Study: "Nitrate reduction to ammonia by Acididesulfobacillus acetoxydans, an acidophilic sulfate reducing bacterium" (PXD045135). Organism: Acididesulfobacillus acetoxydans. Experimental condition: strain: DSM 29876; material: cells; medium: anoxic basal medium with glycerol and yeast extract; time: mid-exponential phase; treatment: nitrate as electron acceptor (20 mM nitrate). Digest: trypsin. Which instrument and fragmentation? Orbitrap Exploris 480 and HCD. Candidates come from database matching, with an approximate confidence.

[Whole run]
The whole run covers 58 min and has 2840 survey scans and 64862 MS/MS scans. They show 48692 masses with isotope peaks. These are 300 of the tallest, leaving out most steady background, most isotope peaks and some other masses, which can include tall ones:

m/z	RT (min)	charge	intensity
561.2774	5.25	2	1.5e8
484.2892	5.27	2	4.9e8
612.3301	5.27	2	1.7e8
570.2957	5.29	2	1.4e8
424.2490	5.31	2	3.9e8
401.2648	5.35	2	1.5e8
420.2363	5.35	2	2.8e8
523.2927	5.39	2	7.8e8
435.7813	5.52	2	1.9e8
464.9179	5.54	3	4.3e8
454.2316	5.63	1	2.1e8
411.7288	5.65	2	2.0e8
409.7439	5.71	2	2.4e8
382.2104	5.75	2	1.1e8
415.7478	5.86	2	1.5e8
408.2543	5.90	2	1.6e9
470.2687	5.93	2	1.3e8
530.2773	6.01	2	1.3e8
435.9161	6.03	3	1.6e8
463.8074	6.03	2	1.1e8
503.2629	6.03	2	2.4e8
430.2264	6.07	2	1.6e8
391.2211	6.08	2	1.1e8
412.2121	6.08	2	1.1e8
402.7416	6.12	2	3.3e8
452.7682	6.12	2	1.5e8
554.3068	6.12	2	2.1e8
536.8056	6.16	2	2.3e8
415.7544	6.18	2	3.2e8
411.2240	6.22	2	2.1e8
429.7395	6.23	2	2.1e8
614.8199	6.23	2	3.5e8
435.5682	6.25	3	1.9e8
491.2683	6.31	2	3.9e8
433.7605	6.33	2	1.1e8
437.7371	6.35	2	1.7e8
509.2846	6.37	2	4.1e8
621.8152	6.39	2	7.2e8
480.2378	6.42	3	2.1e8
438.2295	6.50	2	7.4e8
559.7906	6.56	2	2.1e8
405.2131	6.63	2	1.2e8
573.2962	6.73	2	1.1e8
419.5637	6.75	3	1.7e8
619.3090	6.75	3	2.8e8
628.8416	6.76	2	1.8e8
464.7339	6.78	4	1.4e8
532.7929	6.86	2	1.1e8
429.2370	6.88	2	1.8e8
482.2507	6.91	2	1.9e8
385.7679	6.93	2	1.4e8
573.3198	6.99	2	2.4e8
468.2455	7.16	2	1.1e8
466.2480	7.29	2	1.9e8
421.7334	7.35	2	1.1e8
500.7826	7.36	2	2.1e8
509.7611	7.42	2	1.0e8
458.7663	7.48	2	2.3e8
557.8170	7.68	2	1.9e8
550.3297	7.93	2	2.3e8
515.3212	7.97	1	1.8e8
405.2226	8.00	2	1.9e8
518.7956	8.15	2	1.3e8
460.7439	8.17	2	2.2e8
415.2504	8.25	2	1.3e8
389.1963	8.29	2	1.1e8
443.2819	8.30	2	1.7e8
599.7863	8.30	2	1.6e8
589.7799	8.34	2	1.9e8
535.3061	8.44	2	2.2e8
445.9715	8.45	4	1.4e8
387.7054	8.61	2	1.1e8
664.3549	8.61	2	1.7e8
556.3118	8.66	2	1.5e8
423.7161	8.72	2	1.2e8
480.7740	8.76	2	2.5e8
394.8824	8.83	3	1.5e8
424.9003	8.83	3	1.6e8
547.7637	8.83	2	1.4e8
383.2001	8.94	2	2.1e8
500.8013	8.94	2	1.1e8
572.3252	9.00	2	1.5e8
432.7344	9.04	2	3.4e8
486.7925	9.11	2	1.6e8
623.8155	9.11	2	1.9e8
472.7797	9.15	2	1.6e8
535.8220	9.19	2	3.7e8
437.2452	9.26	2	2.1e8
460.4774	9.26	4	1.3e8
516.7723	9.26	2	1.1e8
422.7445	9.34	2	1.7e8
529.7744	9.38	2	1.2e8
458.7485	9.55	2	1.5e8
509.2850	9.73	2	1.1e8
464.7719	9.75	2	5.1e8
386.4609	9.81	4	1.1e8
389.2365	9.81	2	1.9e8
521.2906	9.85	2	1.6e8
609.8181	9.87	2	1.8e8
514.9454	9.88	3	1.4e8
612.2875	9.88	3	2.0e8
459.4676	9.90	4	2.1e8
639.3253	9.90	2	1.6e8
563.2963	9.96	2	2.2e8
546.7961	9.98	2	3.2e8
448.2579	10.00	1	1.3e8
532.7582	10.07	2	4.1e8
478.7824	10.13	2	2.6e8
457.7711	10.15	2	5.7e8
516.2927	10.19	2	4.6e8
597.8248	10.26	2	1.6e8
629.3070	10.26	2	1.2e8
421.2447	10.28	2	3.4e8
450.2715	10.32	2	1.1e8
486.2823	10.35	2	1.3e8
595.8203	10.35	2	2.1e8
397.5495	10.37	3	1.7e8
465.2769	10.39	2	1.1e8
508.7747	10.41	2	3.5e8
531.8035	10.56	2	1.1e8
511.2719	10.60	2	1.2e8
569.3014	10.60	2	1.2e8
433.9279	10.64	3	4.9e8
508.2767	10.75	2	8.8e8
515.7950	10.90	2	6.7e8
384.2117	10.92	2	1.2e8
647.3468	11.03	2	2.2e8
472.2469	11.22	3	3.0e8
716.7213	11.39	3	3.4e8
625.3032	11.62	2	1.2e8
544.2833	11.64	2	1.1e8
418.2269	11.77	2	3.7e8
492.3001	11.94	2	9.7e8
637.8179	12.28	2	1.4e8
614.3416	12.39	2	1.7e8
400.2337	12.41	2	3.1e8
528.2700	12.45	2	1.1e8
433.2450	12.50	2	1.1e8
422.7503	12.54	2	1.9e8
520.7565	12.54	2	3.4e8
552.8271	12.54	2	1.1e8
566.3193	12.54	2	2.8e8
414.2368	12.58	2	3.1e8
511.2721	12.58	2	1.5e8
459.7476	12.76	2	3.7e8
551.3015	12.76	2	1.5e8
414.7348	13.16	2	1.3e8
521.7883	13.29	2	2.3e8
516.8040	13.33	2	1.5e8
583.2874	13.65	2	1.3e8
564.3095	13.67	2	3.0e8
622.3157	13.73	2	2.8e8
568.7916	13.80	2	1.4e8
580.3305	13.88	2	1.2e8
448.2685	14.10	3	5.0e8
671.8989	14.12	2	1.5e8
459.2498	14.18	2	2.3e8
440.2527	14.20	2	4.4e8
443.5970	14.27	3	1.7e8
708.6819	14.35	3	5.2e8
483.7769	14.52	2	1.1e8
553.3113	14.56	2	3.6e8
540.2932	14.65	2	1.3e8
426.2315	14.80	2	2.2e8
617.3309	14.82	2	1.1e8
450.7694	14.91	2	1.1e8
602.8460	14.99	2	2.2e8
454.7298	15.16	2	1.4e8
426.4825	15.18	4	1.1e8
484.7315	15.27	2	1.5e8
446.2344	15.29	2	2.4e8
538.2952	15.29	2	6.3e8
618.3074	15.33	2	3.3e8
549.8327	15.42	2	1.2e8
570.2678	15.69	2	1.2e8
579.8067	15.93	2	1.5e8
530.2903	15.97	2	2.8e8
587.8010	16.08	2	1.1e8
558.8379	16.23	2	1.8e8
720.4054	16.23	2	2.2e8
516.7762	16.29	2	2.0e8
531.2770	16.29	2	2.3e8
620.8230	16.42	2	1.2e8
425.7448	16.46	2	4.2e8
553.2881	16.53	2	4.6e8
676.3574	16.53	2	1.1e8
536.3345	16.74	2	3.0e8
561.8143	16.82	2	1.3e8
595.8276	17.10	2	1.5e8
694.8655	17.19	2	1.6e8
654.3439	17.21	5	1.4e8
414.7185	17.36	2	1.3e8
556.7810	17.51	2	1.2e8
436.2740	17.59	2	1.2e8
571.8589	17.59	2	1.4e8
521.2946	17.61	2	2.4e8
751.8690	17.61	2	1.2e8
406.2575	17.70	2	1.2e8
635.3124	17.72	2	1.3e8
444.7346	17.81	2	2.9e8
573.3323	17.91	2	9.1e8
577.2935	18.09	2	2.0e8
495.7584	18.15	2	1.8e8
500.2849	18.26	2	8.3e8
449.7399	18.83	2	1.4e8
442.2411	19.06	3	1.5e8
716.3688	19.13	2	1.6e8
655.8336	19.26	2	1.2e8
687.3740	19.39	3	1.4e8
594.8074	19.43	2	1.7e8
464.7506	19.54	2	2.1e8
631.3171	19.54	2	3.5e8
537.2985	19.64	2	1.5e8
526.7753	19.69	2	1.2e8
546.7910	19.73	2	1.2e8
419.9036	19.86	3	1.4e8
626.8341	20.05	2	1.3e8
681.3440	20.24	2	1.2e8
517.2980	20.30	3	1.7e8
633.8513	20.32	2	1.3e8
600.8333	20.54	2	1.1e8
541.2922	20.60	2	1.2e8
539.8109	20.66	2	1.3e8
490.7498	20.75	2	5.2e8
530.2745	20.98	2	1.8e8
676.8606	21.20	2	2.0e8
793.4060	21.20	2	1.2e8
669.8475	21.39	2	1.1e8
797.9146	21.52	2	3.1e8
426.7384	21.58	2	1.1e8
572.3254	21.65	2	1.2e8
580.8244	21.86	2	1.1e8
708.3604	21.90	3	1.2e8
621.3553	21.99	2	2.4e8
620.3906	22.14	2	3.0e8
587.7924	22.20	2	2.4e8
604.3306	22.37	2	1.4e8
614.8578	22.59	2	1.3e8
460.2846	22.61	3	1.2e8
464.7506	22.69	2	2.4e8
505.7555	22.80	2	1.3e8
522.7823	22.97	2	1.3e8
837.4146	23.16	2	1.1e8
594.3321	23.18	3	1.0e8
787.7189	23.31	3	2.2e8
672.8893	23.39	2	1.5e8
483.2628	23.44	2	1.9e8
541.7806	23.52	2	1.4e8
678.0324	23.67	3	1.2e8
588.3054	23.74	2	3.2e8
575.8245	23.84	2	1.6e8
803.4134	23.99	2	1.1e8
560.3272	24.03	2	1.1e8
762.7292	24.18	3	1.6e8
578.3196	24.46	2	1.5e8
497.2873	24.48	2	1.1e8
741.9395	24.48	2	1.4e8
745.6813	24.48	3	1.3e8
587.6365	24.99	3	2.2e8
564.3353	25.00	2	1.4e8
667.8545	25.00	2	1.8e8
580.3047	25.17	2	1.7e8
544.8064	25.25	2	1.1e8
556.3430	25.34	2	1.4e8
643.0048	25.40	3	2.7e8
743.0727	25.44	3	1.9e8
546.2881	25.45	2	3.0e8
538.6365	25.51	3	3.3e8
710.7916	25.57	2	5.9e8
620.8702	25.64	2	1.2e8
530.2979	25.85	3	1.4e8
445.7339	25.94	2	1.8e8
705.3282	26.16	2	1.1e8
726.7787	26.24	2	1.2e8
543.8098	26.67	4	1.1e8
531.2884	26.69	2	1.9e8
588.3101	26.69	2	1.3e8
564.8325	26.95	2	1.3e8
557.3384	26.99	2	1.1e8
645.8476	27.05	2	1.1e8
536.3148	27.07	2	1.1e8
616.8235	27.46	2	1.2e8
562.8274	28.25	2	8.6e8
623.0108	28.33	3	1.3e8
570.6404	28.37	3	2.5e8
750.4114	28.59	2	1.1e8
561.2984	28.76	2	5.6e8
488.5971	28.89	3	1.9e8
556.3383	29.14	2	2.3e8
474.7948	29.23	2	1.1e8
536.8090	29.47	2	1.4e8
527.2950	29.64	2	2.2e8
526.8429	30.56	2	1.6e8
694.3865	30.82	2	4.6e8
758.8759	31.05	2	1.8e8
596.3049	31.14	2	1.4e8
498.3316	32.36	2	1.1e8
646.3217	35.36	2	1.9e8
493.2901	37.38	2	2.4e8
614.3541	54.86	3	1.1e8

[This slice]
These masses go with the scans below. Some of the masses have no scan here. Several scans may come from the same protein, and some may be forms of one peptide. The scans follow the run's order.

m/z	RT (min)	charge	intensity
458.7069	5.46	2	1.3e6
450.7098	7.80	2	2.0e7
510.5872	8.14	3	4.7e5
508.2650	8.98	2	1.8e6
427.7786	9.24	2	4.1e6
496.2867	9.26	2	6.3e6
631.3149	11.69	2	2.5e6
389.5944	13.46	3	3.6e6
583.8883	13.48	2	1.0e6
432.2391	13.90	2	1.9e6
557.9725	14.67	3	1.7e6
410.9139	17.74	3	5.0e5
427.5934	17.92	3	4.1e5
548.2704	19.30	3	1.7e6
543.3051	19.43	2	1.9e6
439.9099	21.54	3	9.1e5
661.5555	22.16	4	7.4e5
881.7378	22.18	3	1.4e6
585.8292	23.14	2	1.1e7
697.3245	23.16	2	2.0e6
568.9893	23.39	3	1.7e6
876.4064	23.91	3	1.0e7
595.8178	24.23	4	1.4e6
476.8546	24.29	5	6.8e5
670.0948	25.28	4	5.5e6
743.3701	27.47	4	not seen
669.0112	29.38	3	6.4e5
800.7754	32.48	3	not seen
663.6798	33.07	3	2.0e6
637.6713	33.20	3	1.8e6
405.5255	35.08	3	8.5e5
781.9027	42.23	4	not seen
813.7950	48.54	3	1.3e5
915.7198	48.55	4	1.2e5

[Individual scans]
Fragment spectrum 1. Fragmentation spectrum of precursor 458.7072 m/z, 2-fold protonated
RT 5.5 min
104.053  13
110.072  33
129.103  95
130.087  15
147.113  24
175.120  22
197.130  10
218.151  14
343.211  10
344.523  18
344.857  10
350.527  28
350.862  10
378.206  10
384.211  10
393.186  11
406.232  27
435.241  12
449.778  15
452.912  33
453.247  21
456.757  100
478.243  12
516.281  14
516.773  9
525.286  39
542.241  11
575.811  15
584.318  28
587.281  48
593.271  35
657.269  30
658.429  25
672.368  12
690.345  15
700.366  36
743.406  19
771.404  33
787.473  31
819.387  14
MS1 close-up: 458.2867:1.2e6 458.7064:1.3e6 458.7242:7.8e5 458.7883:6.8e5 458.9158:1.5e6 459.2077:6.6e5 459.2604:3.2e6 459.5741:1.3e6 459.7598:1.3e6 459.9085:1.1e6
Possible sequences:
1) MKDYGM[Oxidation]R	fairly confident
Source protein: Dihydropteroate synthase (DEACI_0549, A0A8S0Y1S9)
Explained peaks: 175.120 = y1; 542.241 = y4; 657.269 = y5; 393.186 = y6 2+; 478.243 = y4-CH4SO; 593.271 = y5-CH4SO; 104.053 = imm. M

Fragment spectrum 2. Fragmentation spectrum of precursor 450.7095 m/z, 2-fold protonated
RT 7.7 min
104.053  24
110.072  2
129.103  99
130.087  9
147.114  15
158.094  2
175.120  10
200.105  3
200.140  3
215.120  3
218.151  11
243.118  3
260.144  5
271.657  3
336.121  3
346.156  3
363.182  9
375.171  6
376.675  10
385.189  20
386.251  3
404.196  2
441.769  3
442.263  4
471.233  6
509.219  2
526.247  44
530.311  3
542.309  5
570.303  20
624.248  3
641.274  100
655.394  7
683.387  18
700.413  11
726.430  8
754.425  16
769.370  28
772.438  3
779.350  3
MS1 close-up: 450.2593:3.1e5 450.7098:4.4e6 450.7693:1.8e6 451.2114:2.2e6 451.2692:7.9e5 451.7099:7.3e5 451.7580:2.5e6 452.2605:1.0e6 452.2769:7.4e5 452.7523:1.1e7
Against scan 1, the neutral mass is about 16.00 Da lighter. Shared peaks include that scan's y1. Moved by the same mass, divided by the ion's charge: scan 1's y4 to 526.247, y5 to 641.274, y6 2+ to 385.189.
Possible sequences:
1) MKDYGMR	confident
Source protein: Dihydropteroate synthase (DEACI_0549, A0A8S0Y1S9)
Explained peaks: 175.120 = y1; 363.182 = y3; 526.247 = y4; 641.274 = y5; 769.370 = y6; 385.189 = y6 2+; 260.144 = b2; 375.171 = b3; 158.094 = y1-NH3; 346.156 = y3-NH3; 509.219 = y4-NH3; 624.248 = y5-NH3; 376.675 = y6-NH3 2+; 243.118 = b2-NH3; 336.121 = DYG internal; 104.053 = imm. M

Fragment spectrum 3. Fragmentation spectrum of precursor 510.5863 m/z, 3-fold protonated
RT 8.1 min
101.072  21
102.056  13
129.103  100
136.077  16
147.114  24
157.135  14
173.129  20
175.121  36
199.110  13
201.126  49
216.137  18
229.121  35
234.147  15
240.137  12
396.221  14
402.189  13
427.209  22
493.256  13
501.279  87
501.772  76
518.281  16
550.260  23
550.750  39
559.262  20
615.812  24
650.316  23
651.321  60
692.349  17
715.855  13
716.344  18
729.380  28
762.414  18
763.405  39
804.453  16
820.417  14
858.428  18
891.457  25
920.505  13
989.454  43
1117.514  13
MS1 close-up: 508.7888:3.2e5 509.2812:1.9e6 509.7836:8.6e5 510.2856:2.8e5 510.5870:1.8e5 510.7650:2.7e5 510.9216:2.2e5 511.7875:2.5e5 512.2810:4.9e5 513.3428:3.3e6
Possible sequences:
1) VEALQMESSKHDR	fairly confident
Source protein: DUF1640 domain-containing protein (DEACI_0898, A0A8S0VY72)
Explained peaks: 175.121 = y1; 427.209 = y3; 729.380 = y6; 989.454 = y8; 1117.514 = y9; 559.262 = y9 2+; 615.812 = y10 2+; 651.321 = y11 2+; 715.855 = y12 2+; 229.121 = b2; 550.260 = y9-H2O 2+; 550.750 = y9-NH3 2+; 201.126 = a2; 101.072 = imm. Q; 102.056 = imm. E

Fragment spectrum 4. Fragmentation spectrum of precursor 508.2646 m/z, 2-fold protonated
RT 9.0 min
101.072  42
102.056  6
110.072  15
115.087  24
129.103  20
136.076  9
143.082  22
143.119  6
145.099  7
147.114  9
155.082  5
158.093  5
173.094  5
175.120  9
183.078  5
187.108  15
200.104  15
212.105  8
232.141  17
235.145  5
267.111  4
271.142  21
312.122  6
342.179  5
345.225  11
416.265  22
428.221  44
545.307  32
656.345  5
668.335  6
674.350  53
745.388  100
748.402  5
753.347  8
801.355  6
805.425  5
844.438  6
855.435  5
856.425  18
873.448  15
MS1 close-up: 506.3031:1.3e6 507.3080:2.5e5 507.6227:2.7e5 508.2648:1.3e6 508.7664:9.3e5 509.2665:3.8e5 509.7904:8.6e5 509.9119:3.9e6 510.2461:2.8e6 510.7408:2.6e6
Possible sequences:
1) AAQAEEALGR	confident
Source protein: GDP-mannose 4,6 dehydratase (DEACI_0555, A0A8S0VW22)
Explained peaks: 175.120 = y1; 232.141 = y2; 345.225 = y3; 416.265 = y4; 545.307 = y5; 674.350 = y6; 745.388 = y7; 873.448 = y8; 143.082 = b2; 271.142 = b3; 342.179 = b4; 158.093 = y1-NH3; 656.345 = y6-H2O; 855.435 = y8-H2O; 856.425 = y8-NH3; 428.221 = y8-H2O 2+; 115.087 = a2; 200.104 = AQ internal; 101.072 = imm. Q; 102.056 = imm. E

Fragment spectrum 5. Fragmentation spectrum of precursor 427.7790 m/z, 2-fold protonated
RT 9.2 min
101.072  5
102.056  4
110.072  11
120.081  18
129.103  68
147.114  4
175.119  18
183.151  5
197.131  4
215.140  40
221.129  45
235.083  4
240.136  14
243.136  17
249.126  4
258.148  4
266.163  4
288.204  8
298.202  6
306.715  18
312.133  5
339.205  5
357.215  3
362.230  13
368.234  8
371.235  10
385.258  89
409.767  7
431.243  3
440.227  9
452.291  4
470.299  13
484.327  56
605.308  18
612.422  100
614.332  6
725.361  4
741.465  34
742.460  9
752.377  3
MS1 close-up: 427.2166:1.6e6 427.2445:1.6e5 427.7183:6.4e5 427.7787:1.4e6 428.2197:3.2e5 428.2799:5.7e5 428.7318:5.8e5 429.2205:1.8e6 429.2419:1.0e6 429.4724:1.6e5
Possible sequences:
1) LEKVPLR	confident
Source protein: Dihydropteroate synthase (DEACI_0549, A0A8S0Y1S9)
Explained peaks: 175.119 = y1; 288.204 = y2; 385.258 = y3; 484.327 = y4; 612.422 = y5; 306.715 = y5 2+; 741.465 = y6; 243.136 = b2; 371.235 = b3; 470.299 = b4; 368.234 = y3-NH3; 298.202 = y5-NH3 2+; 362.230 = y6-H2O 2+; 452.291 = b4-H2O; 215.140 = a2; 197.131 = VP internal; 240.136 = EK-H2O internal; 258.148 = EK internal; 339.205 = EKV-H2O internal; 357.215 = EKV internal; 102.056 = imm. E

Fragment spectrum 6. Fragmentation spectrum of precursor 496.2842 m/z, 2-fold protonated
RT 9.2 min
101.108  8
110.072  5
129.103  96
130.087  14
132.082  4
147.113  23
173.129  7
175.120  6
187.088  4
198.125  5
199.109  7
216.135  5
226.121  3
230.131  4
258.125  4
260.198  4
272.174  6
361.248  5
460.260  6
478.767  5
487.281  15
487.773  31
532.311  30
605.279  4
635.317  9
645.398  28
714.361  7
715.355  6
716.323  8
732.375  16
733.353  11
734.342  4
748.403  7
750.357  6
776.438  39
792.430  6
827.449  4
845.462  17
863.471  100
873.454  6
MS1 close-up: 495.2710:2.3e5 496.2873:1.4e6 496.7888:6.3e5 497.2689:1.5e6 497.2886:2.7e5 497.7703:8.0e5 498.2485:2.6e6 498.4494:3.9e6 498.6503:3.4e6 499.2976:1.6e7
Possible sequences:
1) KSMIGNTLK	confident
Source protein: Dihydropteroate synthase (DEACI_0549, A0A8S0Y1S9)
Explained peaks: 147.113 = y1; 260.198 = y2; 361.248 = y3; 532.311 = y5; 645.398 = y6; 776.438 = y7; 863.471 = y8; 216.135 = b2; 460.260 = b4; 732.375 = b7; 845.462 = b8; 129.103 = y1-H2O; 130.087 = y1-NH3; 198.125 = b2-H2O; 199.109 = b2-NH3; 714.361 = b7-H2O; 715.355 = b7-NH3; 827.449 = b8-H2O; 101.108 = a1; 487.281 = parent-H2O 2+; 487.773 = parent-NH3 2+

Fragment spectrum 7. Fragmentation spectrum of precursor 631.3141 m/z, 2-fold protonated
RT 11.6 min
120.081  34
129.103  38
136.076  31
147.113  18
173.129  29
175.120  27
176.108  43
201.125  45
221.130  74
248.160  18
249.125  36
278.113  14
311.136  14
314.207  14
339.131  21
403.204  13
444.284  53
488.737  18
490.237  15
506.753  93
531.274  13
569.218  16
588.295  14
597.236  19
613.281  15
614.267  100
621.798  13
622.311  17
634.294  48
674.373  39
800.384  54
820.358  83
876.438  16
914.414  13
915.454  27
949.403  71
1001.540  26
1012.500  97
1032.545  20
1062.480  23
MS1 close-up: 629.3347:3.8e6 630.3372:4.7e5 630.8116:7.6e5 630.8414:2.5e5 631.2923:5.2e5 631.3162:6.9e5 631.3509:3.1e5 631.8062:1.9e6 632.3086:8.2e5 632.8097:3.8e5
Possible sequences:
1) LAYNPDSPDAAK	fairly confident
Source protein: Flagellar basal-body rod protein FlgC (DEACI_0272, A0A8S0X723)
Explained peaks: 147.113 = y1; 588.295 = y6; 800.384 = y8; 914.414 = y9; 129.103 = y1-H2O; 201.125 = y2-NH3; 622.311 = parent-H2O 2+; 136.076 = imm. Y
Likely interfering peptide: SLLEGEGSSGGGGR/2 at m/z 631.81, with 175.120 = y1; 314.207 = b3; 403.204 = y5; 490.237 = y6; 634.294 = y8; 820.358 = y10; 949.403 = y11; 1062.480 = y12

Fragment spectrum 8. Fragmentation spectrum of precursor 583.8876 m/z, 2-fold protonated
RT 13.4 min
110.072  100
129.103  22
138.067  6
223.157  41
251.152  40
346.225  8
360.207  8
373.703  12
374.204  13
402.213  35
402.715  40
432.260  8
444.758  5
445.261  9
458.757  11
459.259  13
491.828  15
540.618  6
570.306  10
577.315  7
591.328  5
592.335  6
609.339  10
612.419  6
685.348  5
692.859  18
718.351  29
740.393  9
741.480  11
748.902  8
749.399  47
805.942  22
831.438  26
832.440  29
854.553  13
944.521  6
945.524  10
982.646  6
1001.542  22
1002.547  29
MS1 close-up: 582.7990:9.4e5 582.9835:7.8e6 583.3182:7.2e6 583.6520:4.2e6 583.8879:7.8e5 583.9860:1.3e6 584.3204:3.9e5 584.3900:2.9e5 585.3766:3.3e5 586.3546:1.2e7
Possible sequences:
1) AIKLEKVPLR	fairly confident
Source protein: Dihydropteroate synthase (DEACI_0549, A0A8S0Y1S9)
Explained peaks: 612.419 = y5; 854.553 = y7; 982.646 = y8; 491.828 = y8 2+
Likely interfering peptide: HLLGTSHGLLGNDREK/3 at m/z 582.98, with 251.152 = b2; 432.260 = y3; 609.339 = b6; 718.351 = y6; 944.521 = y8; 1001.542 = y9

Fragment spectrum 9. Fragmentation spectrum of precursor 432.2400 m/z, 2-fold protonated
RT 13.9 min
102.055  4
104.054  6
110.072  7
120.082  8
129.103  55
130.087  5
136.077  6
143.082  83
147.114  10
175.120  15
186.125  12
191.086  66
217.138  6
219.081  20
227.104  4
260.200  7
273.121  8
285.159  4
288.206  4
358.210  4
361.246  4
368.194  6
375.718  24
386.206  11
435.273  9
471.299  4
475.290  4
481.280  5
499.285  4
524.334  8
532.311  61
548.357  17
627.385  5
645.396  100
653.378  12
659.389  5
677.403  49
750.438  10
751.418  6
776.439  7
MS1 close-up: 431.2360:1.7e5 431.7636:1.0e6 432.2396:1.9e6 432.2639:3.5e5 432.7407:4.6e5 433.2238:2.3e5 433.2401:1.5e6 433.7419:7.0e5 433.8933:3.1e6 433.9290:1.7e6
Against scan 6, this peptide measures about 128.09 Da lighter. The peaks in common include scan 6's y1, y2, y3, y5, y6 and y7.
Possible sequences:
1) SMIGNTLK	confident
Source protein: Dihydropteroate synthase (DEACI_0549, A0A8S0Y1S9)
Explained peaks: 147.114 = y1; 260.200 = y2; 361.246 = y3; 475.290 = y4; 532.311 = y5; 645.396 = y6; 776.439 = y7; 219.081 = b2; 129.103 = y1-H2O; 130.087 = y1-NH3; 627.385 = y6-H2O; 191.086 = a2; 273.121 = GNT internal; 285.159 = IGN internal; 386.206 = IGNT internal; 104.054 = imm. M

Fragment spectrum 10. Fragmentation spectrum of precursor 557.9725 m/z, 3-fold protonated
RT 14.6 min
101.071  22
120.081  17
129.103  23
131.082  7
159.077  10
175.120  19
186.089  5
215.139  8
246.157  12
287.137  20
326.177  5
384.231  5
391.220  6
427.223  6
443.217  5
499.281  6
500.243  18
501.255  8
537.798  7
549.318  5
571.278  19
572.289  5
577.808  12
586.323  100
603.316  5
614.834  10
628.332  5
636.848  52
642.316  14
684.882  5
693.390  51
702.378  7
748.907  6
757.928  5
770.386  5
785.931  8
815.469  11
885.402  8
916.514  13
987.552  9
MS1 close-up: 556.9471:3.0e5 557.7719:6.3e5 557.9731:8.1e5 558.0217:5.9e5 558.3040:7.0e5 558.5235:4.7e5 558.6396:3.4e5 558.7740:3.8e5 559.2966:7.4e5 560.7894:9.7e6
Possible sequences:
1) TGQLTPAGNQIPYRR	confident
Source protein: Flagellar basal-body rod protein FlgC (DEACI_0272, A0A8S0X723)
Explained peaks: 175.120 = y1; 537.798 = y9 2+; 586.323 = y10 2+; 636.848 = y11 2+; 693.390 = y12 2+; 785.931 = y14 2+; 159.077 = b2; 287.137 = b3; 577.808 = y10-NH3 2+; 628.332 = y11-NH3 2+; 684.882 = y12-NH3 2+; 748.907 = y13-NH3 2+; 131.082 = a2; 186.089 = GQ internal; 215.139 = LT internal; 101.071 = imm. Q
Likely interfering peptide: KATLVEIDAR/2 at m/z 558.33, with 246.157 = y2; 603.316 = y5; 702.378 = y6; 815.469 = y7; 916.514 = y8; 987.552 = y9

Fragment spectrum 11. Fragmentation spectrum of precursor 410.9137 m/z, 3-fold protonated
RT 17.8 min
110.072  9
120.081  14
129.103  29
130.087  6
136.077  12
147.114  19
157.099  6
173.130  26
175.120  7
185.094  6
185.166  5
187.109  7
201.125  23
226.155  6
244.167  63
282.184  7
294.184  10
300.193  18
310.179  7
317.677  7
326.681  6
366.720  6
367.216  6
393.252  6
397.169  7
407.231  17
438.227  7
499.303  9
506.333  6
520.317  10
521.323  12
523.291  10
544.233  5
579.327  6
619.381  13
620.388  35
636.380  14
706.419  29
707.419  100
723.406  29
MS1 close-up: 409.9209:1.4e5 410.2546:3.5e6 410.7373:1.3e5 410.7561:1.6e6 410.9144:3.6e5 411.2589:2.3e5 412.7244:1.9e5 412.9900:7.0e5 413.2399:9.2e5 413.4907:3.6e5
Possible sequences:
1) LRQTPEIVFK	fairly confident
Source protein: Ribosome-binding factor A (rbfA, A0A8S0XZP9)
Explained peaks: 147.114 = y1; 294.184 = y2; 393.252 = y3; 506.333 = y4; 366.720 = y6 2+; 499.303 = b4; 129.103 = y1-H2O; 130.087 = y1-NH3; 579.327 = b5-NH3; 120.081 = imm. F
Likely interfering peptide: ISVLYPK/2 at m/z 410.25, with 201.125 = b2; 244.167 = y2; 300.193 = b3; 407.231 = y3; 520.317 = y4; 619.381 = y5; 706.419 = y6

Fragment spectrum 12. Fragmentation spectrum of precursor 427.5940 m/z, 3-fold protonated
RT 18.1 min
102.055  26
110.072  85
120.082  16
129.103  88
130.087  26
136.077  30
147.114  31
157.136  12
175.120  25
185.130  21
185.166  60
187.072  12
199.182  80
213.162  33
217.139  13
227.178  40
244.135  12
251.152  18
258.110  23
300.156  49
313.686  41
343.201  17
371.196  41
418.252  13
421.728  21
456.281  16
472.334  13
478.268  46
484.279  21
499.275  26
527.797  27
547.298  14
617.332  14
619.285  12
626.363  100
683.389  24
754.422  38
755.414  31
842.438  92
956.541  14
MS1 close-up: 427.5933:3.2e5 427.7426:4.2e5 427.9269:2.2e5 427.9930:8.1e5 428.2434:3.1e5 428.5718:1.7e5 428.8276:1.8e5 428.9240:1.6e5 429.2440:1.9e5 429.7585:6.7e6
Possible sequences:
1) LLVLSEPPKER	confident
Source protein: Dihydropteroate synthase (DEACI_0549, A0A8S0Y1S9)
Explained peaks: 175.120 = y1; 626.363 = y5; 313.686 = y5 2+; 755.414 = y6; 842.438 = y7; 421.728 = y7 2+; 478.268 = y8 2+; 527.797 = y9 2+; 227.178 = b2; 199.182 = a2; 102.055 = imm. E
Likely interfering peptide: IADALLNSGVADKVGHK/4 at m/z 427.74, with 147.114 = y1; 185.130 = b2; 300.156 = b3; 371.196 = b4; 484.279 = b5; 683.389 = y6; 754.422 = y7

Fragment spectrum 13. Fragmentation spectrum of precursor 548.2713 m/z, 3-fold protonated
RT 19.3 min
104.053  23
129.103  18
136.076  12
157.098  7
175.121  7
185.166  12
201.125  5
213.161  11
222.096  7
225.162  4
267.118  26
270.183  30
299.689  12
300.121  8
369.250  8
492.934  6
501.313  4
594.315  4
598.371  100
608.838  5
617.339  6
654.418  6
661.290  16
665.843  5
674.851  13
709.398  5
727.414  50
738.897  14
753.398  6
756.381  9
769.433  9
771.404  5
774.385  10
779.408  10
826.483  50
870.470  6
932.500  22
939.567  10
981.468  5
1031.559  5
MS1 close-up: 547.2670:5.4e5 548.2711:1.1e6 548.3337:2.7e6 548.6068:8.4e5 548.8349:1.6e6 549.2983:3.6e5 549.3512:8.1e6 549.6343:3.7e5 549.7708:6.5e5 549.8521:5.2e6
Possible sequences:
1) MYDTTVYDTLRHK	confident
Source protein: Heavy-metal chelation domain protein (DEACI_0595, A0A8S0W6L2)
Explained peaks: 769.433 = y6; 932.500 = y7; 1031.559 = y8; 617.339 = y10 2+; 674.851 = y11 2+; 756.381 = y12 2+; 129.103 = y1-H2O; 665.843 = y11-H2O 2+; 267.118 = a2; 104.053 = imm. M; 136.076 = imm. Y
Likely interfering peptide: GVIVEPGAVVR/2 at m/z 548.33, with 157.098 = b2; 175.121 = y1; 270.183 = b3; 369.250 = b4; 501.313 = y5; 598.371 = y6; 727.414 = y7; 826.483 = y8; 939.567 = y9

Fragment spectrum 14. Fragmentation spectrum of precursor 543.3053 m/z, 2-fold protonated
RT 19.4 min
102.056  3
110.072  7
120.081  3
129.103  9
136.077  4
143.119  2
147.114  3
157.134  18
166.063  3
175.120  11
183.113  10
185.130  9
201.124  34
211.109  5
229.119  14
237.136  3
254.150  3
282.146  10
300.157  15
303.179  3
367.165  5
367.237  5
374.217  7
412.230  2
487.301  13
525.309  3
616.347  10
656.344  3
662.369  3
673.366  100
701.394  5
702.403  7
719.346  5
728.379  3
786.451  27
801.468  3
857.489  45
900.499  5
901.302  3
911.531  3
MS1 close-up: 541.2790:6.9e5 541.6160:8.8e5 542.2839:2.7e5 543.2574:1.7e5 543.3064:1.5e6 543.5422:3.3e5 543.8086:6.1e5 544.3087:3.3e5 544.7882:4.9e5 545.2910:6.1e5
Possible sequences:
1) EVAIGELAQR	confident
Source protein: GDP-mannose 4,6 dehydratase (DEACI_0555, A0A8S0VW22)
Explained peaks: 175.120 = y1; 303.179 = y2; 374.217 = y3; 487.301 = y4; 616.347 = y5; 673.366 = y6; 786.451 = y7; 857.489 = y8; 229.119 = b2; 300.157 = b3; 656.344 = y6-NH3; 211.109 = b2-H2O; 282.146 = b3-H2O; 102.056 = a1; 201.124 = a2; 157.134 = AI-CO internal; 185.130 = AI internal

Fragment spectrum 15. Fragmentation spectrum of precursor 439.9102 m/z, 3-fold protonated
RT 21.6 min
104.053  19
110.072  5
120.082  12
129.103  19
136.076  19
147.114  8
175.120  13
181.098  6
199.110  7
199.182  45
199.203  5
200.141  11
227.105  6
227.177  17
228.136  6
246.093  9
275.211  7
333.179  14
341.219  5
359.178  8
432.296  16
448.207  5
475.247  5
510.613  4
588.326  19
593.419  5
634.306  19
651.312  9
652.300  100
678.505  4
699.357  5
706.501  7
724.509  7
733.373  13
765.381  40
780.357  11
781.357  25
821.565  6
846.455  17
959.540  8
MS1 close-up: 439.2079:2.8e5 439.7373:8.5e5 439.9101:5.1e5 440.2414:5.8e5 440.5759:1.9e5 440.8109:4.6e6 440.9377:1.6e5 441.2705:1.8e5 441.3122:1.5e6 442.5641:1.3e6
Possible sequences:
1) MNILLVDDEKK	confident
Source protein: Stage 0 sporulation protein A homolog (DEACI_1295, A0A8S0WF36)
Explained peaks: 147.114 = y1; 275.211 = y2; 634.306 = y5; 733.373 = y6; 846.455 = y7; 959.540 = y8; 246.093 = b2; 359.178 = b3; 129.103 = y1-H2O; 104.053 = imm. M

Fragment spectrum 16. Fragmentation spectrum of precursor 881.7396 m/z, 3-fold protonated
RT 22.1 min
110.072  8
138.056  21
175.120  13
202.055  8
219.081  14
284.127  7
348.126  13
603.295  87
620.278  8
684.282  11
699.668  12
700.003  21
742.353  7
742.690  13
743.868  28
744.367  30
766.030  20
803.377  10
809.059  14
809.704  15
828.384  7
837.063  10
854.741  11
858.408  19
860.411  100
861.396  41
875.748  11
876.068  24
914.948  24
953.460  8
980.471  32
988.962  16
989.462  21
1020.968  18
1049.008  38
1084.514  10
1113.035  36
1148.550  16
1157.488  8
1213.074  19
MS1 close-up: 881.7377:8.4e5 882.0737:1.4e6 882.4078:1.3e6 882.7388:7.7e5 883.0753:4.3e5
Possible sequences:
1) AM[Oxidation]EAGAHMINDQWGLQRDPEMAR	confident
Source protein: Dihydropteroate synthase (DEACI_0549, A0A8S0Y1S9)
Explained peaks: 175.120 = y1; 603.295 = y5; 743.868 = y12 2+; 858.408 = y14 2+; 914.948 = y15 2+; 980.471 = y16 2+; 1049.008 = y17 2+; 1084.514 = y18 2+; 1113.035 = y19 2+; 1148.550 = y20 2+; 1213.074 = y21 2+; 219.081 = b2; 348.126 = b3; 684.282 = b7; 1157.488 = b11; 1020.968 = b18 2+; 284.127 = b3-CH4SO; 860.411 = parent-CH4SO 3+; 875.748 = parent-H2O 3+; 876.068 = parent-NH3 3+; 110.072 = imm. H; 744.367 = y12 2+ 13C

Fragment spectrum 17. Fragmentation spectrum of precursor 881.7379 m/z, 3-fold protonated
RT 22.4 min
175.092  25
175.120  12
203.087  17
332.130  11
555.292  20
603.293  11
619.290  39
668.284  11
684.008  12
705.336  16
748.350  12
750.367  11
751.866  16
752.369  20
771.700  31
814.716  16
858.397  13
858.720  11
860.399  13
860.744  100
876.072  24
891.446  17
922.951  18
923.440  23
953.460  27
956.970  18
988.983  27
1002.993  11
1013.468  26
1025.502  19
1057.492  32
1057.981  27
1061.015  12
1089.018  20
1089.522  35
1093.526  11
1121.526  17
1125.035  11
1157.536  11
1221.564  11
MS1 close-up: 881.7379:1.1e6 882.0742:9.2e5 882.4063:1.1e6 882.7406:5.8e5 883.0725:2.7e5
Possible sequences:
1) AMEAGAHMINDQWGLQRDPEM[Oxidation]AR	fairly confident
Source protein: Dihydropteroate synthase (DEACI_0549, A0A8S0Y1S9)
Explained peaks: 175.120 = y1; 619.290 = y5; 751.866 = y12 2+; 922.951 = y15 2+; 203.087 = b2; 332.130 = b3; 668.284 = b7; 555.292 = y5-CH4SO; 175.092 = a2; 860.399 = parent-CH4SO 3+; 876.072 = parent-NH3 3+; 752.369 = y12 2+ 13C

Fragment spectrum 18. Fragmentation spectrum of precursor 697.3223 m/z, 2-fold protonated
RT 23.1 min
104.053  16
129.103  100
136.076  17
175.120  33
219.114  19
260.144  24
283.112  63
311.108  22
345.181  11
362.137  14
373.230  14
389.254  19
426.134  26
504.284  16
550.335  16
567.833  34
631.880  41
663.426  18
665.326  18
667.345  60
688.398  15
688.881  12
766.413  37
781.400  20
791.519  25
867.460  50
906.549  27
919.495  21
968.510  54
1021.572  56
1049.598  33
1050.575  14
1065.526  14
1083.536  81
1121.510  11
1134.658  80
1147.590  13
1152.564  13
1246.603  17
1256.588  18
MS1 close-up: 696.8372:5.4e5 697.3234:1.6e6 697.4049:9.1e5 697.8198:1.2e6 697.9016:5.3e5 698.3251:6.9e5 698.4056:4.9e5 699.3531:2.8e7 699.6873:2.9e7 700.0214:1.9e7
Possible sequences:
1) M[Oxidation]YDTTVYDTLR	confident
Source protein: Heavy-metal chelation domain protein (DEACI_0595, A0A8S0W6L2)
Explained peaks: 175.120 = y1; 389.254 = y3; 504.284 = y4; 667.345 = y5; 766.413 = y6; 867.460 = y7; 968.510 = y8; 1083.536 = y9; 1246.603 = y10; 311.108 = b2; 426.134 = b3; 1065.526 = y9-H2O; 362.137 = b3-CH4SO; 283.112 = a2; 665.326 = parent-CH4SO 2+; 104.053 = imm. M; 136.076 = imm. Y
Likely interfering peptide: MKLDDKLYLVR/2 at m/z 697.40, with 260.144 = b2; 373.230 = b3; 550.335 = y4; 663.426 = y5; 791.519 = y6; 906.549 = y7; 1021.572 = y8; 1134.658 = y9

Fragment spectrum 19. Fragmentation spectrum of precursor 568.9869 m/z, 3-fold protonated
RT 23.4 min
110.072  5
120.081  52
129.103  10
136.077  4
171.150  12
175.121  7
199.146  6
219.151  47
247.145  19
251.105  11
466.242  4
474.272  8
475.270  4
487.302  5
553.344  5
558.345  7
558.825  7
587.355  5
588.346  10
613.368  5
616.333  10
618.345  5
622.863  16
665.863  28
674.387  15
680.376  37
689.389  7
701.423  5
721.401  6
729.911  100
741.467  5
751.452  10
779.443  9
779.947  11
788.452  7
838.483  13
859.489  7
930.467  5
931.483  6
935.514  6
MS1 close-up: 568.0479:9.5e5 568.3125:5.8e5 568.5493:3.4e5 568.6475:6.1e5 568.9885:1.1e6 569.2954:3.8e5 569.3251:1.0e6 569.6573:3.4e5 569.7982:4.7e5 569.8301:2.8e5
Possible sequences:
1) FVVDEAFRPEVIRK	fairly confident
Source protein: 7-carboxy-7-deazaguanine synthase (queE, A0A8S0Y3F7)
Explained peaks: 741.467 = y6; 558.345 = y9 2+; 622.863 = y10 2+; 680.376 = y11 2+; 729.911 = y12 2+; 779.443 = y13 2+; 247.145 = b2; 129.103 = y1-H2O; 721.401 = y12-NH3 2+; 219.151 = a2; 171.150 = VV-CO internal; 199.146 = VV internal; 120.081 = imm. F; 779.947 = y13 2+ 13C

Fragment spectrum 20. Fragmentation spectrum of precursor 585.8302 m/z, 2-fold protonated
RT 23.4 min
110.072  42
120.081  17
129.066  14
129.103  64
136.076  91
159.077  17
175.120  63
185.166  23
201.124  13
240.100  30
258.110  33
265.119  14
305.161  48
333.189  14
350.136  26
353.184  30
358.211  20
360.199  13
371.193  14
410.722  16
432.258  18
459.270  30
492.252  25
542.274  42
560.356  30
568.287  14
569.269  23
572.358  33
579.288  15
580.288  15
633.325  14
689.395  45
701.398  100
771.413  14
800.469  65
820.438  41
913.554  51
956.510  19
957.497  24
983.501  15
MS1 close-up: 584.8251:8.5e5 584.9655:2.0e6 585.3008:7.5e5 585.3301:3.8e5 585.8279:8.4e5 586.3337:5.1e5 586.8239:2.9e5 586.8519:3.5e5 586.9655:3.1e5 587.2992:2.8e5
Possible sequences:
1) EQLVEIVQGR	confident
Source protein: Stage 0 sporulation protein A homolog (DEACI_1295, A0A8S0WF36)
Explained peaks: 175.120 = y1; 360.199 = y3; 459.270 = y4; 572.358 = y5; 701.398 = y6; 800.469 = y7; 913.554 = y8; 258.110 = b2; 371.193 = b3; 240.100 = b2-H2O; 353.184 = b3-H2O

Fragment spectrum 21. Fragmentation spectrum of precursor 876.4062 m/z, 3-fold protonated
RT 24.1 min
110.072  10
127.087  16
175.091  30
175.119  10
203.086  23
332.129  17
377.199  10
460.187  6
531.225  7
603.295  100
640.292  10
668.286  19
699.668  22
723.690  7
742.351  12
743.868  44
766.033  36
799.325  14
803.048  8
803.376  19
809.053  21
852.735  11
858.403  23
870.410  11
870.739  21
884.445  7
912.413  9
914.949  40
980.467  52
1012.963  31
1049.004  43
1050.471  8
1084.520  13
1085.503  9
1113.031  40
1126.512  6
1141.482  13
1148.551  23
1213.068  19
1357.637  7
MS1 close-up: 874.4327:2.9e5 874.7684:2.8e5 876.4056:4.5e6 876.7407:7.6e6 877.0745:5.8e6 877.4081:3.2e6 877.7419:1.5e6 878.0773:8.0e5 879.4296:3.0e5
Compared with scan 17, this peptide measures about 16.00 Da lighter. The peaks in common include scan 17's b2, b3, b7 and y1. Moved by the same mass, divided by the ion's charge: that scan's y5 to 603.295, y12 2+ to 743.868, y15 2+ to 914.949.
Possible sequences:
1) AMEAGAHMINDQWGLQRDPEMAR	confident
Source protein: Dihydropteroate synthase (DEACI_0549, A0A8S0Y1S9)
Explained peaks: 175.119 = y1; 377.199 = y3; 603.295 = y5; 743.868 = y12 2+; 858.403 = y14 2+; 914.949 = y15 2+; 980.467 = y16 2+; 1049.004 = y17 2+; 1084.520 = y18 2+; 1113.031 = y19 2+; 1148.551 = y20 2+; 766.033 = y20 3+; 1213.068 = y21 2+; 809.053 = y21 3+; 203.086 = b2; 332.129 = b3; 460.187 = b5; 531.225 = b6; 668.286 = b7; 799.325 = b8; 912.413 = b9; 1141.482 = b11; 1012.963 = b18 2+; 175.091 = a2; 640.292 = a7; 870.410 = parent-H2O 3+; 870.739 = parent-NH3 3+; 110.072 = imm. H

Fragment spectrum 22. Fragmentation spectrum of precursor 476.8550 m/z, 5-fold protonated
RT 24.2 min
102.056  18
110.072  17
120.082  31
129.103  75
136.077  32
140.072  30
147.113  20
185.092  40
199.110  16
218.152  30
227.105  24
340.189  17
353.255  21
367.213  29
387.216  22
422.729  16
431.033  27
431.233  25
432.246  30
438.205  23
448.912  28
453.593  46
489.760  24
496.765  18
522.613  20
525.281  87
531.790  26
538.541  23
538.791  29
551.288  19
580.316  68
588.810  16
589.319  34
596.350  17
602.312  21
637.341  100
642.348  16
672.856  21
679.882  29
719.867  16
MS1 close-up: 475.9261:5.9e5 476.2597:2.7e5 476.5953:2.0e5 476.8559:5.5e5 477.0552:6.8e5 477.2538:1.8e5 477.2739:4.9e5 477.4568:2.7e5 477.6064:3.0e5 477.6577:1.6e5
Possible sequences:
1) QTPEIVFKYDPSIEHGAHIAK	fairly confident
Source protein: Ribosome-binding factor A (rbfA, A0A8S0XZP9)
Explained peaks: 147.113 = y1; 218.152 = y2; 596.350 = y6; 367.213 = y7 2+; 531.790 = y10 2+; 580.316 = y11 2+; 387.216 = y11 3+; 522.613 = y14 3+; 642.348 = y17 3+; 431.033 = y19 5+; 129.103 = y1-H2O; 422.729 = y8-H2O 2+; 438.205 = b4-H2O; 551.288 = b5-H2O; 602.312 = b10-H2O 2+; 340.189 = PEI internal; 102.056 = imm. E; 110.072 = imm. H; 120.082 = imm. F; 136.077 = imm. Y; 431.233 = y19 5+ 13C

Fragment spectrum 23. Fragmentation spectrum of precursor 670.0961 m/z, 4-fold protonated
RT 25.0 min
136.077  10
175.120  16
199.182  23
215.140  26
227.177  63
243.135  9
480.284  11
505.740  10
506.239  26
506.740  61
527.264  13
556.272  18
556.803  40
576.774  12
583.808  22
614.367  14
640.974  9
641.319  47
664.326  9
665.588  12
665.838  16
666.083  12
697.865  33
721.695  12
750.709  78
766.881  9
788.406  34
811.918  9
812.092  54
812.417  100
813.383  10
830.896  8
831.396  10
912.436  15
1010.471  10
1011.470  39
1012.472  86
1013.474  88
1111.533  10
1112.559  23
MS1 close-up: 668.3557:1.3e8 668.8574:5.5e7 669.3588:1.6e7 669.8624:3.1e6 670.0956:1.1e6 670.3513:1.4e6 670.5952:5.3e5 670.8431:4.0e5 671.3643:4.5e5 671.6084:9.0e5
Possible sequences:
1) QAERLAEEGADILDIGGESTRPGHR	fairly confident
Source protein: Dihydropteroate synthase (DEACI_0549, A0A8S0Y1S9)
Explained peaks: 175.120 = y1; 527.264 = y10 2+; 583.808 = y11 2+; 641.319 = y12 2+; 697.865 = y13 2+; 811.918 = y15 2+; 576.774 = b11-H2O 2+; 665.588 = parent-H2O 4+; 665.838 = parent-NH3 4+

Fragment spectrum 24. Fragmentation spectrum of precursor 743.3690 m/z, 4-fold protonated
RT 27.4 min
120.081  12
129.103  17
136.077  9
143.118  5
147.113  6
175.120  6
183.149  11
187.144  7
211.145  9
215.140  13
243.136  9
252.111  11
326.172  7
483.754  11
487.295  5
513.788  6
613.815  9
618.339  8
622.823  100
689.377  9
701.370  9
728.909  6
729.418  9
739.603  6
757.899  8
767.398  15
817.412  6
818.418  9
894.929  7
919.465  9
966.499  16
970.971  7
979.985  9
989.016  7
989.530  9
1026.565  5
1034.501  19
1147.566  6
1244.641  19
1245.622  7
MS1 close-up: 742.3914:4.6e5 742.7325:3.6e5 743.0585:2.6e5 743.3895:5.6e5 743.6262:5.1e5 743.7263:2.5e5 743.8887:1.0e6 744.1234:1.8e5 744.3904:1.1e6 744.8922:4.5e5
Possible sequences: no reliable match
A peptide near this m/z would explain some peaks: IEPLDTEAMAQIR/2 at m/z 743.89, with 175.120 = y1; 243.136 = b2; 487.295 = y4; 618.339 = y5; 689.377 = y6; 818.418 = y7; 919.465 = y8

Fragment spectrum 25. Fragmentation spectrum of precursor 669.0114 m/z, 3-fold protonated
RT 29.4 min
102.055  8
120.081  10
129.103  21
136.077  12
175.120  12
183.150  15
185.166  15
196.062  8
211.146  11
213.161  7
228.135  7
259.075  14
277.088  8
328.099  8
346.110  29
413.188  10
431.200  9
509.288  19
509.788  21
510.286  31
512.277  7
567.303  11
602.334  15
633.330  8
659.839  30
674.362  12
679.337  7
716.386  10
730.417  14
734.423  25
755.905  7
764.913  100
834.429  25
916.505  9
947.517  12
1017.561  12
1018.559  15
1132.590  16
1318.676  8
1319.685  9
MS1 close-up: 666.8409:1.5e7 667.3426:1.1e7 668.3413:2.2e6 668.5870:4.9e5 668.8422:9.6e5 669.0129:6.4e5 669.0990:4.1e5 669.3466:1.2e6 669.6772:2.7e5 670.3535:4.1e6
Possible sequences:
1) EM[Oxidation]SIPLSVDTWKAEVAGR	confident
Source protein: Dihydropteroate synthase (DEACI_0549, A0A8S0Y1S9)
Explained peaks: 175.120 = y1; 602.334 = y6; 730.417 = y7; 916.505 = y8; 1017.561 = y9; 509.288 = y9 2+; 1132.590 = y10; 1318.676 = y12; 659.839 = y12 2+; 716.386 = y13 2+; 764.913 = y14 2+; 277.088 = b2; 755.905 = y14-H2O 2+; 259.075 = b2-H2O; 346.110 = b3-H2O; 102.055 = a1; 183.150 = IP-CO internal; 211.146 = IP internal; 228.135 = VAG internal; 512.277 = PLSVD internal; 509.788 = y9 2+ 13C; 1018.559 = y9 13C; 1319.685 = y12 13C

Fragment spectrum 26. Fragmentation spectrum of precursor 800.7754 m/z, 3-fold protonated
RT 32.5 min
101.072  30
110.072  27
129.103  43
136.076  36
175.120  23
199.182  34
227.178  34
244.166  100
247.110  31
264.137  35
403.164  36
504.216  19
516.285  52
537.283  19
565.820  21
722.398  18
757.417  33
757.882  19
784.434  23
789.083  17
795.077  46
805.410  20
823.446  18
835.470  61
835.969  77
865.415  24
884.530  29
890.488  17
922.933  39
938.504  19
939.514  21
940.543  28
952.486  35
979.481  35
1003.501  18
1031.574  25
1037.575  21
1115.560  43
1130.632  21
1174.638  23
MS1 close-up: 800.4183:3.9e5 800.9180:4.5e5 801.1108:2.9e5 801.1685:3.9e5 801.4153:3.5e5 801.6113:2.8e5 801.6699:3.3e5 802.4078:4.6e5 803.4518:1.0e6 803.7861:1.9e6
Possible sequences:
1) QYQTPIPVSVLHVTYAYPVPK	fairly confident
Source protein: Lipoprotein (DEACI_0822, A0A8S0W9P8)
Explained peaks: 244.166 = y2; 938.504 = y8; 1037.575 = y9; 1174.638 = y10; 835.470 = y15 2+; 940.543 = y17 2+; 129.103 = y1-H2O; 403.164 = b3-NH3; 504.216 = b4-NH3; 890.488 = b16-H2O 2+; 101.072 = a1; 264.137 = a2; 110.072 = imm. H; 136.076 = imm. Y; 835.969 = y15 2+ 13C; 939.514 = y8 13C
Likely interfering peptide: LIVKDFPAM[Oxidation]VIIDSEGNNLYETGKAQYR/4 at m/z 800.92, with 175.120 = y1; 227.178 = b2; 537.283 = y4; 722.398 = y6; 823.446 = y7; 884.530 = b8; 952.486 = y8; 1115.560 = y9; 1130.632 = b10

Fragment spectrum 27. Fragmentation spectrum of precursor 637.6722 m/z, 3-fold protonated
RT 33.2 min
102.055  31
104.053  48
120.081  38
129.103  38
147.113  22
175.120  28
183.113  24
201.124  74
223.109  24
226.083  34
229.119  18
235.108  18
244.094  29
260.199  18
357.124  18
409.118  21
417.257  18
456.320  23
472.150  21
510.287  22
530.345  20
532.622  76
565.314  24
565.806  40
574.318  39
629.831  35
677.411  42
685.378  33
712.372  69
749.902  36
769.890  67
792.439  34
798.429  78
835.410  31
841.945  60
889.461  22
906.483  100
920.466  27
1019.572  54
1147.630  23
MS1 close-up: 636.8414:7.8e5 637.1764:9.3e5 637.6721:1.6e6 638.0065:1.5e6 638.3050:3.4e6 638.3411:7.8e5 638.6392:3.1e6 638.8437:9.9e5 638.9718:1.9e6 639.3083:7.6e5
Possible sequences:
1) EVSPEEEWARLEPVLK	fairly confident
Source protein: Dihydropteroate synthase (DEACI_0549, A0A8S0Y1S9)
Explained peaks: 147.113 = y1; 260.199 = y2; 456.320 = y4; 685.378 = y11 2+; 749.902 = y12 2+; 798.429 = y13 2+; 532.622 = y13 3+; 841.945 = y14 2+; 229.119 = b2; 129.103 = y1-H2O; 102.055 = a1; 201.124 = a2
Likely interfering peptide: ENMDFEQINDFLNKR/3 at m/z 638.30, with 175.120 = y1; 244.094 = b2; 417.257 = y3; 530.345 = y4; 677.411 = y5; 792.439 = y6; 906.483 = y7; 1019.572 = y8; 1147.630 = y9

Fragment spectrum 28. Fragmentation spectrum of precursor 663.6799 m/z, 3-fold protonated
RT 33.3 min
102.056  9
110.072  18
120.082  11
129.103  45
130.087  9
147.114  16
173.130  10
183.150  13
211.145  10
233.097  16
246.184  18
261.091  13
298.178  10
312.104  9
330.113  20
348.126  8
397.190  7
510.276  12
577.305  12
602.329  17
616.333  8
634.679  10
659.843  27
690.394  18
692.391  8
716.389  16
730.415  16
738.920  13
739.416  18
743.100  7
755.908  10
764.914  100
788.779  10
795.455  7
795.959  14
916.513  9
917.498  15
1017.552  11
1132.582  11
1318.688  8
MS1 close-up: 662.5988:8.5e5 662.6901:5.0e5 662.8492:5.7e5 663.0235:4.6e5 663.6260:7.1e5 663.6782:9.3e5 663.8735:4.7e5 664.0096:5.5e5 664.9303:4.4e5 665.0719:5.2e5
Against scan 25, this peptide measures about 15.99 Da lighter. Shared peaks include scan 25's y7, y8, y9, y10, y12, y12 2+, y13 2+ and y14 2+. Shifted by that mass: that scan's b2 to 261.091.
Possible sequences:
1) EMSIPLSVDTWKAEVAGR	confident
Source protein: Dihydropteroate synthase (DEACI_0549, A0A8S0Y1S9)
Explained peaks: 602.329 = y6; 730.415 = y7; 916.513 = y8; 1017.552 = y9; 1132.582 = y10; 616.333 = y11 2+; 1318.688 = y12; 659.843 = y12 2+; 716.389 = y13 2+; 764.914 = y14 2+; 261.091 = b2; 348.126 = b3; 755.908 = y14-H2O 2+; 330.113 = b3-H2O; 102.056 = a1; 233.097 = a2; 183.150 = IP-CO internal; 211.145 = IP internal; 298.178 = SIP internal

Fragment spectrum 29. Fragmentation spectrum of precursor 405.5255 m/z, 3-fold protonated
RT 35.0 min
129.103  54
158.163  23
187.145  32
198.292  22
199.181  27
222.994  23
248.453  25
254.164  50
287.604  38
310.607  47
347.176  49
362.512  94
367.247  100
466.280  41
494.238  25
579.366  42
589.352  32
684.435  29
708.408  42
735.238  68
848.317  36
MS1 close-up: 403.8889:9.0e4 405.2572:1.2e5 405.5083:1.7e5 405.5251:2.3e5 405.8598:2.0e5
Possible sequences: unknown

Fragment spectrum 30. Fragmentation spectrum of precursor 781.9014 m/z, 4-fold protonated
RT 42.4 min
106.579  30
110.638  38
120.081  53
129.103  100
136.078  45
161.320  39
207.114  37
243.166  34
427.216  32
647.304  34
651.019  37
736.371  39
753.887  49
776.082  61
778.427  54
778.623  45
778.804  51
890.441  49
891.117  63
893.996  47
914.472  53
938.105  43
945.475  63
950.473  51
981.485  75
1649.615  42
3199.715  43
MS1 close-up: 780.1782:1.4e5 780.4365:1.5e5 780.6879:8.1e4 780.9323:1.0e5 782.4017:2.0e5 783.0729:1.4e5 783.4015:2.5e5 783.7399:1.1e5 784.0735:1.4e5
Possible sequences: no confident match

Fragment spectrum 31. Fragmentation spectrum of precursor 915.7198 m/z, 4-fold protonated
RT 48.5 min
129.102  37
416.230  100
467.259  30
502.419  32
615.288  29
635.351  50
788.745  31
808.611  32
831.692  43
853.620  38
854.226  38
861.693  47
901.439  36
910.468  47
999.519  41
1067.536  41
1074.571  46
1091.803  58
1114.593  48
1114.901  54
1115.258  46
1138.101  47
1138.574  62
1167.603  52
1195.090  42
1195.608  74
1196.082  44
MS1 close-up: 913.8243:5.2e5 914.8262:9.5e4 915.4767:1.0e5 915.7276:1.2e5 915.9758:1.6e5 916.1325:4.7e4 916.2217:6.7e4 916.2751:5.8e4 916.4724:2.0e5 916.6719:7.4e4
Possible sequences: no confident match

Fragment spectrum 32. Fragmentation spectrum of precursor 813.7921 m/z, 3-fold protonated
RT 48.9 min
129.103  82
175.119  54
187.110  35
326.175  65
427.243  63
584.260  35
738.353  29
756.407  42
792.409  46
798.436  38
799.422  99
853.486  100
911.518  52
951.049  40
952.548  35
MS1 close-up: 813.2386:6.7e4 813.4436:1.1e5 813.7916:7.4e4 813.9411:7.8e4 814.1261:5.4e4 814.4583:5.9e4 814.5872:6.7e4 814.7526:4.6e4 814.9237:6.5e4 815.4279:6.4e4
Possible sequences: no peptide assigned

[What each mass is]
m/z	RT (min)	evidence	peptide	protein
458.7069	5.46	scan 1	MKDYGM[Oxidation]R	Dihydropteroate synthase (A0A8S0Y1S9)
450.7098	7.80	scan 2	MKDYGMR	Dihydropteroate synthase (A0A8S0Y1S9)
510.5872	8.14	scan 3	VEALQMESSKHDR	DUF1640 domain-containing protein (A0A8S0VY72)
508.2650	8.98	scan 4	AAQAEEALGR	GDP-mannose 4,6 dehydratase (A0A8S0VW22)
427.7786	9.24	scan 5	LEKVPLR	Dihydropteroate synthase (A0A8S0Y1S9)
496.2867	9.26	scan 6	KSMIGNTLK	Dihydropteroate synthase (A0A8S0Y1S9)
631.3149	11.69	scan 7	LAYNPDSPDAAK	Flagellar basal-body rod protein FlgC (A0A8S0X723)
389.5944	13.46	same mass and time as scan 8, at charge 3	AIKLEKVPLR	Dihydropteroate synthase (A0A8S0Y1S9)
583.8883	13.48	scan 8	AIKLEKVPLR	Dihydropteroate synthase (A0A8S0Y1S9)
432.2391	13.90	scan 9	SMIGNTLK	Dihydropteroate synthase (A0A8S0Y1S9)
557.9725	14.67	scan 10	TGQLTPAGNQIPYRR	Flagellar basal-body rod protein FlgC (A0A8S0X723)
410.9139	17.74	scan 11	LRQTPEIVFK	rbfA
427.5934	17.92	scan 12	LLVLSEPPKER	Dihydropteroate synthase (A0A8S0Y1S9)
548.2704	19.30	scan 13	MYDTTVYDTLRHK	Heavy-metal chelation domain protein (A0A8S0W6L2)
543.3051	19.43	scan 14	EVAIGELAQR	GDP-mannose 4,6 dehydratase (A0A8S0VW22)
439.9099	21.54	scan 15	MNILLVDDEKK	Stage 0 sporulation protein A homolog (A0A8S0WF36)
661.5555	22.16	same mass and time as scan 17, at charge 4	AMEAGAHMINDQWGLQRDPEM[Oxidation]AR	Dihydropteroate synthase (A0A8S0Y1S9)
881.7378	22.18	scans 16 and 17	AM[Oxidation]EAGAHMINDQWGLQRDPEMAR	Dihydropteroate synthase (A0A8S0Y1S9)
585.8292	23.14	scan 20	EQLVEIVQGR	Stage 0 sporulation protein A homolog (A0A8S0WF36)
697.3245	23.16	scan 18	M[Oxidation]YDTTVYDTLR	Heavy-metal chelation domain protein (A0A8S0W6L2)
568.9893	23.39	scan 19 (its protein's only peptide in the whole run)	FVVDEAFRPEVIRK	queE (rests on one peptide)
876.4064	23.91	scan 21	AMEAGAHMINDQWGLQRDPEMAR	Dihydropteroate synthase (A0A8S0Y1S9)
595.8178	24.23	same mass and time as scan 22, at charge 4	QTPEIVFKYDPSIEHGAHIAK	rbfA
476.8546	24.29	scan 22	QTPEIVFKYDPSIEHGAHIAK	rbfA
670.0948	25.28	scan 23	QAERLAEEGADILDIGGESTRPGHR	Dihydropteroate synthase (A0A8S0Y1S9)
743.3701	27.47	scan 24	unknown	-
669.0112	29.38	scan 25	EM[Oxidation]SIPLSVDTWKAEVAGR	Dihydropteroate synthase (A0A8S0Y1S9)
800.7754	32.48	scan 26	QYQTPIPVSVLHVTYAYPVPK	Lipoprotein (A0A8S0W9P8)
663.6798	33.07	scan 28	EMSIPLSVDTWKAEVAGR	Dihydropteroate synthase (A0A8S0Y1S9)
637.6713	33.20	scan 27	EVSPEEEWARLEPVLK	Dihydropteroate synthase (A0A8S0Y1S9)
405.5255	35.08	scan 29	unknown	-
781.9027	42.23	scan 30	unknown	-
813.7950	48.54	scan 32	unknown	-
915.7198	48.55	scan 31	unknown	-

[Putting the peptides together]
- Scans 1, 2, 5, 6, 8, 9, 12, 16, 17, 21, 23, 25, 27 and 28: 10 peptides of Dihydropteroate synthase (DEACI_0549, A0A8S0Y1S9). These scans cover residues 1-7, 42-51, 116-126, 169-209, 214-254 and 341-349 of its 404 residues.
- Scans 4 and 14: 2 peptides of GDP-mannose 4,6 dehydratase (DEACI_0555, A0A8S0VW22). These scans cover residues 230-239 and 248-257 of its 329 residues.
- Scans 7 and 10: 2 peptides of Flagellar basal-body rod protein FlgC (DEACI_0272, A0A8S0X723). These scans cover residues 36-50 and 100-111 of its 166 residues.
- Scans 11 and 22: 2 peptides of Ribosome-binding factor A (rbfA, A0A8S0XZP9). These scans cover residues 84-106 of its 122 residues.
- Scans 13 and 18: 2 peptides of Heavy-metal chelation domain protein (DEACI_0595, A0A8S0W6L2). These scans cover residues 1-13 of its 245 residues.
- Scans 15 and 20: 2 peptides of Stage 0 sporulation protein A homolog (DEACI_1295, A0A8S0WF36). These scans cover residues 1-11 and 175-184 of its 230 residues.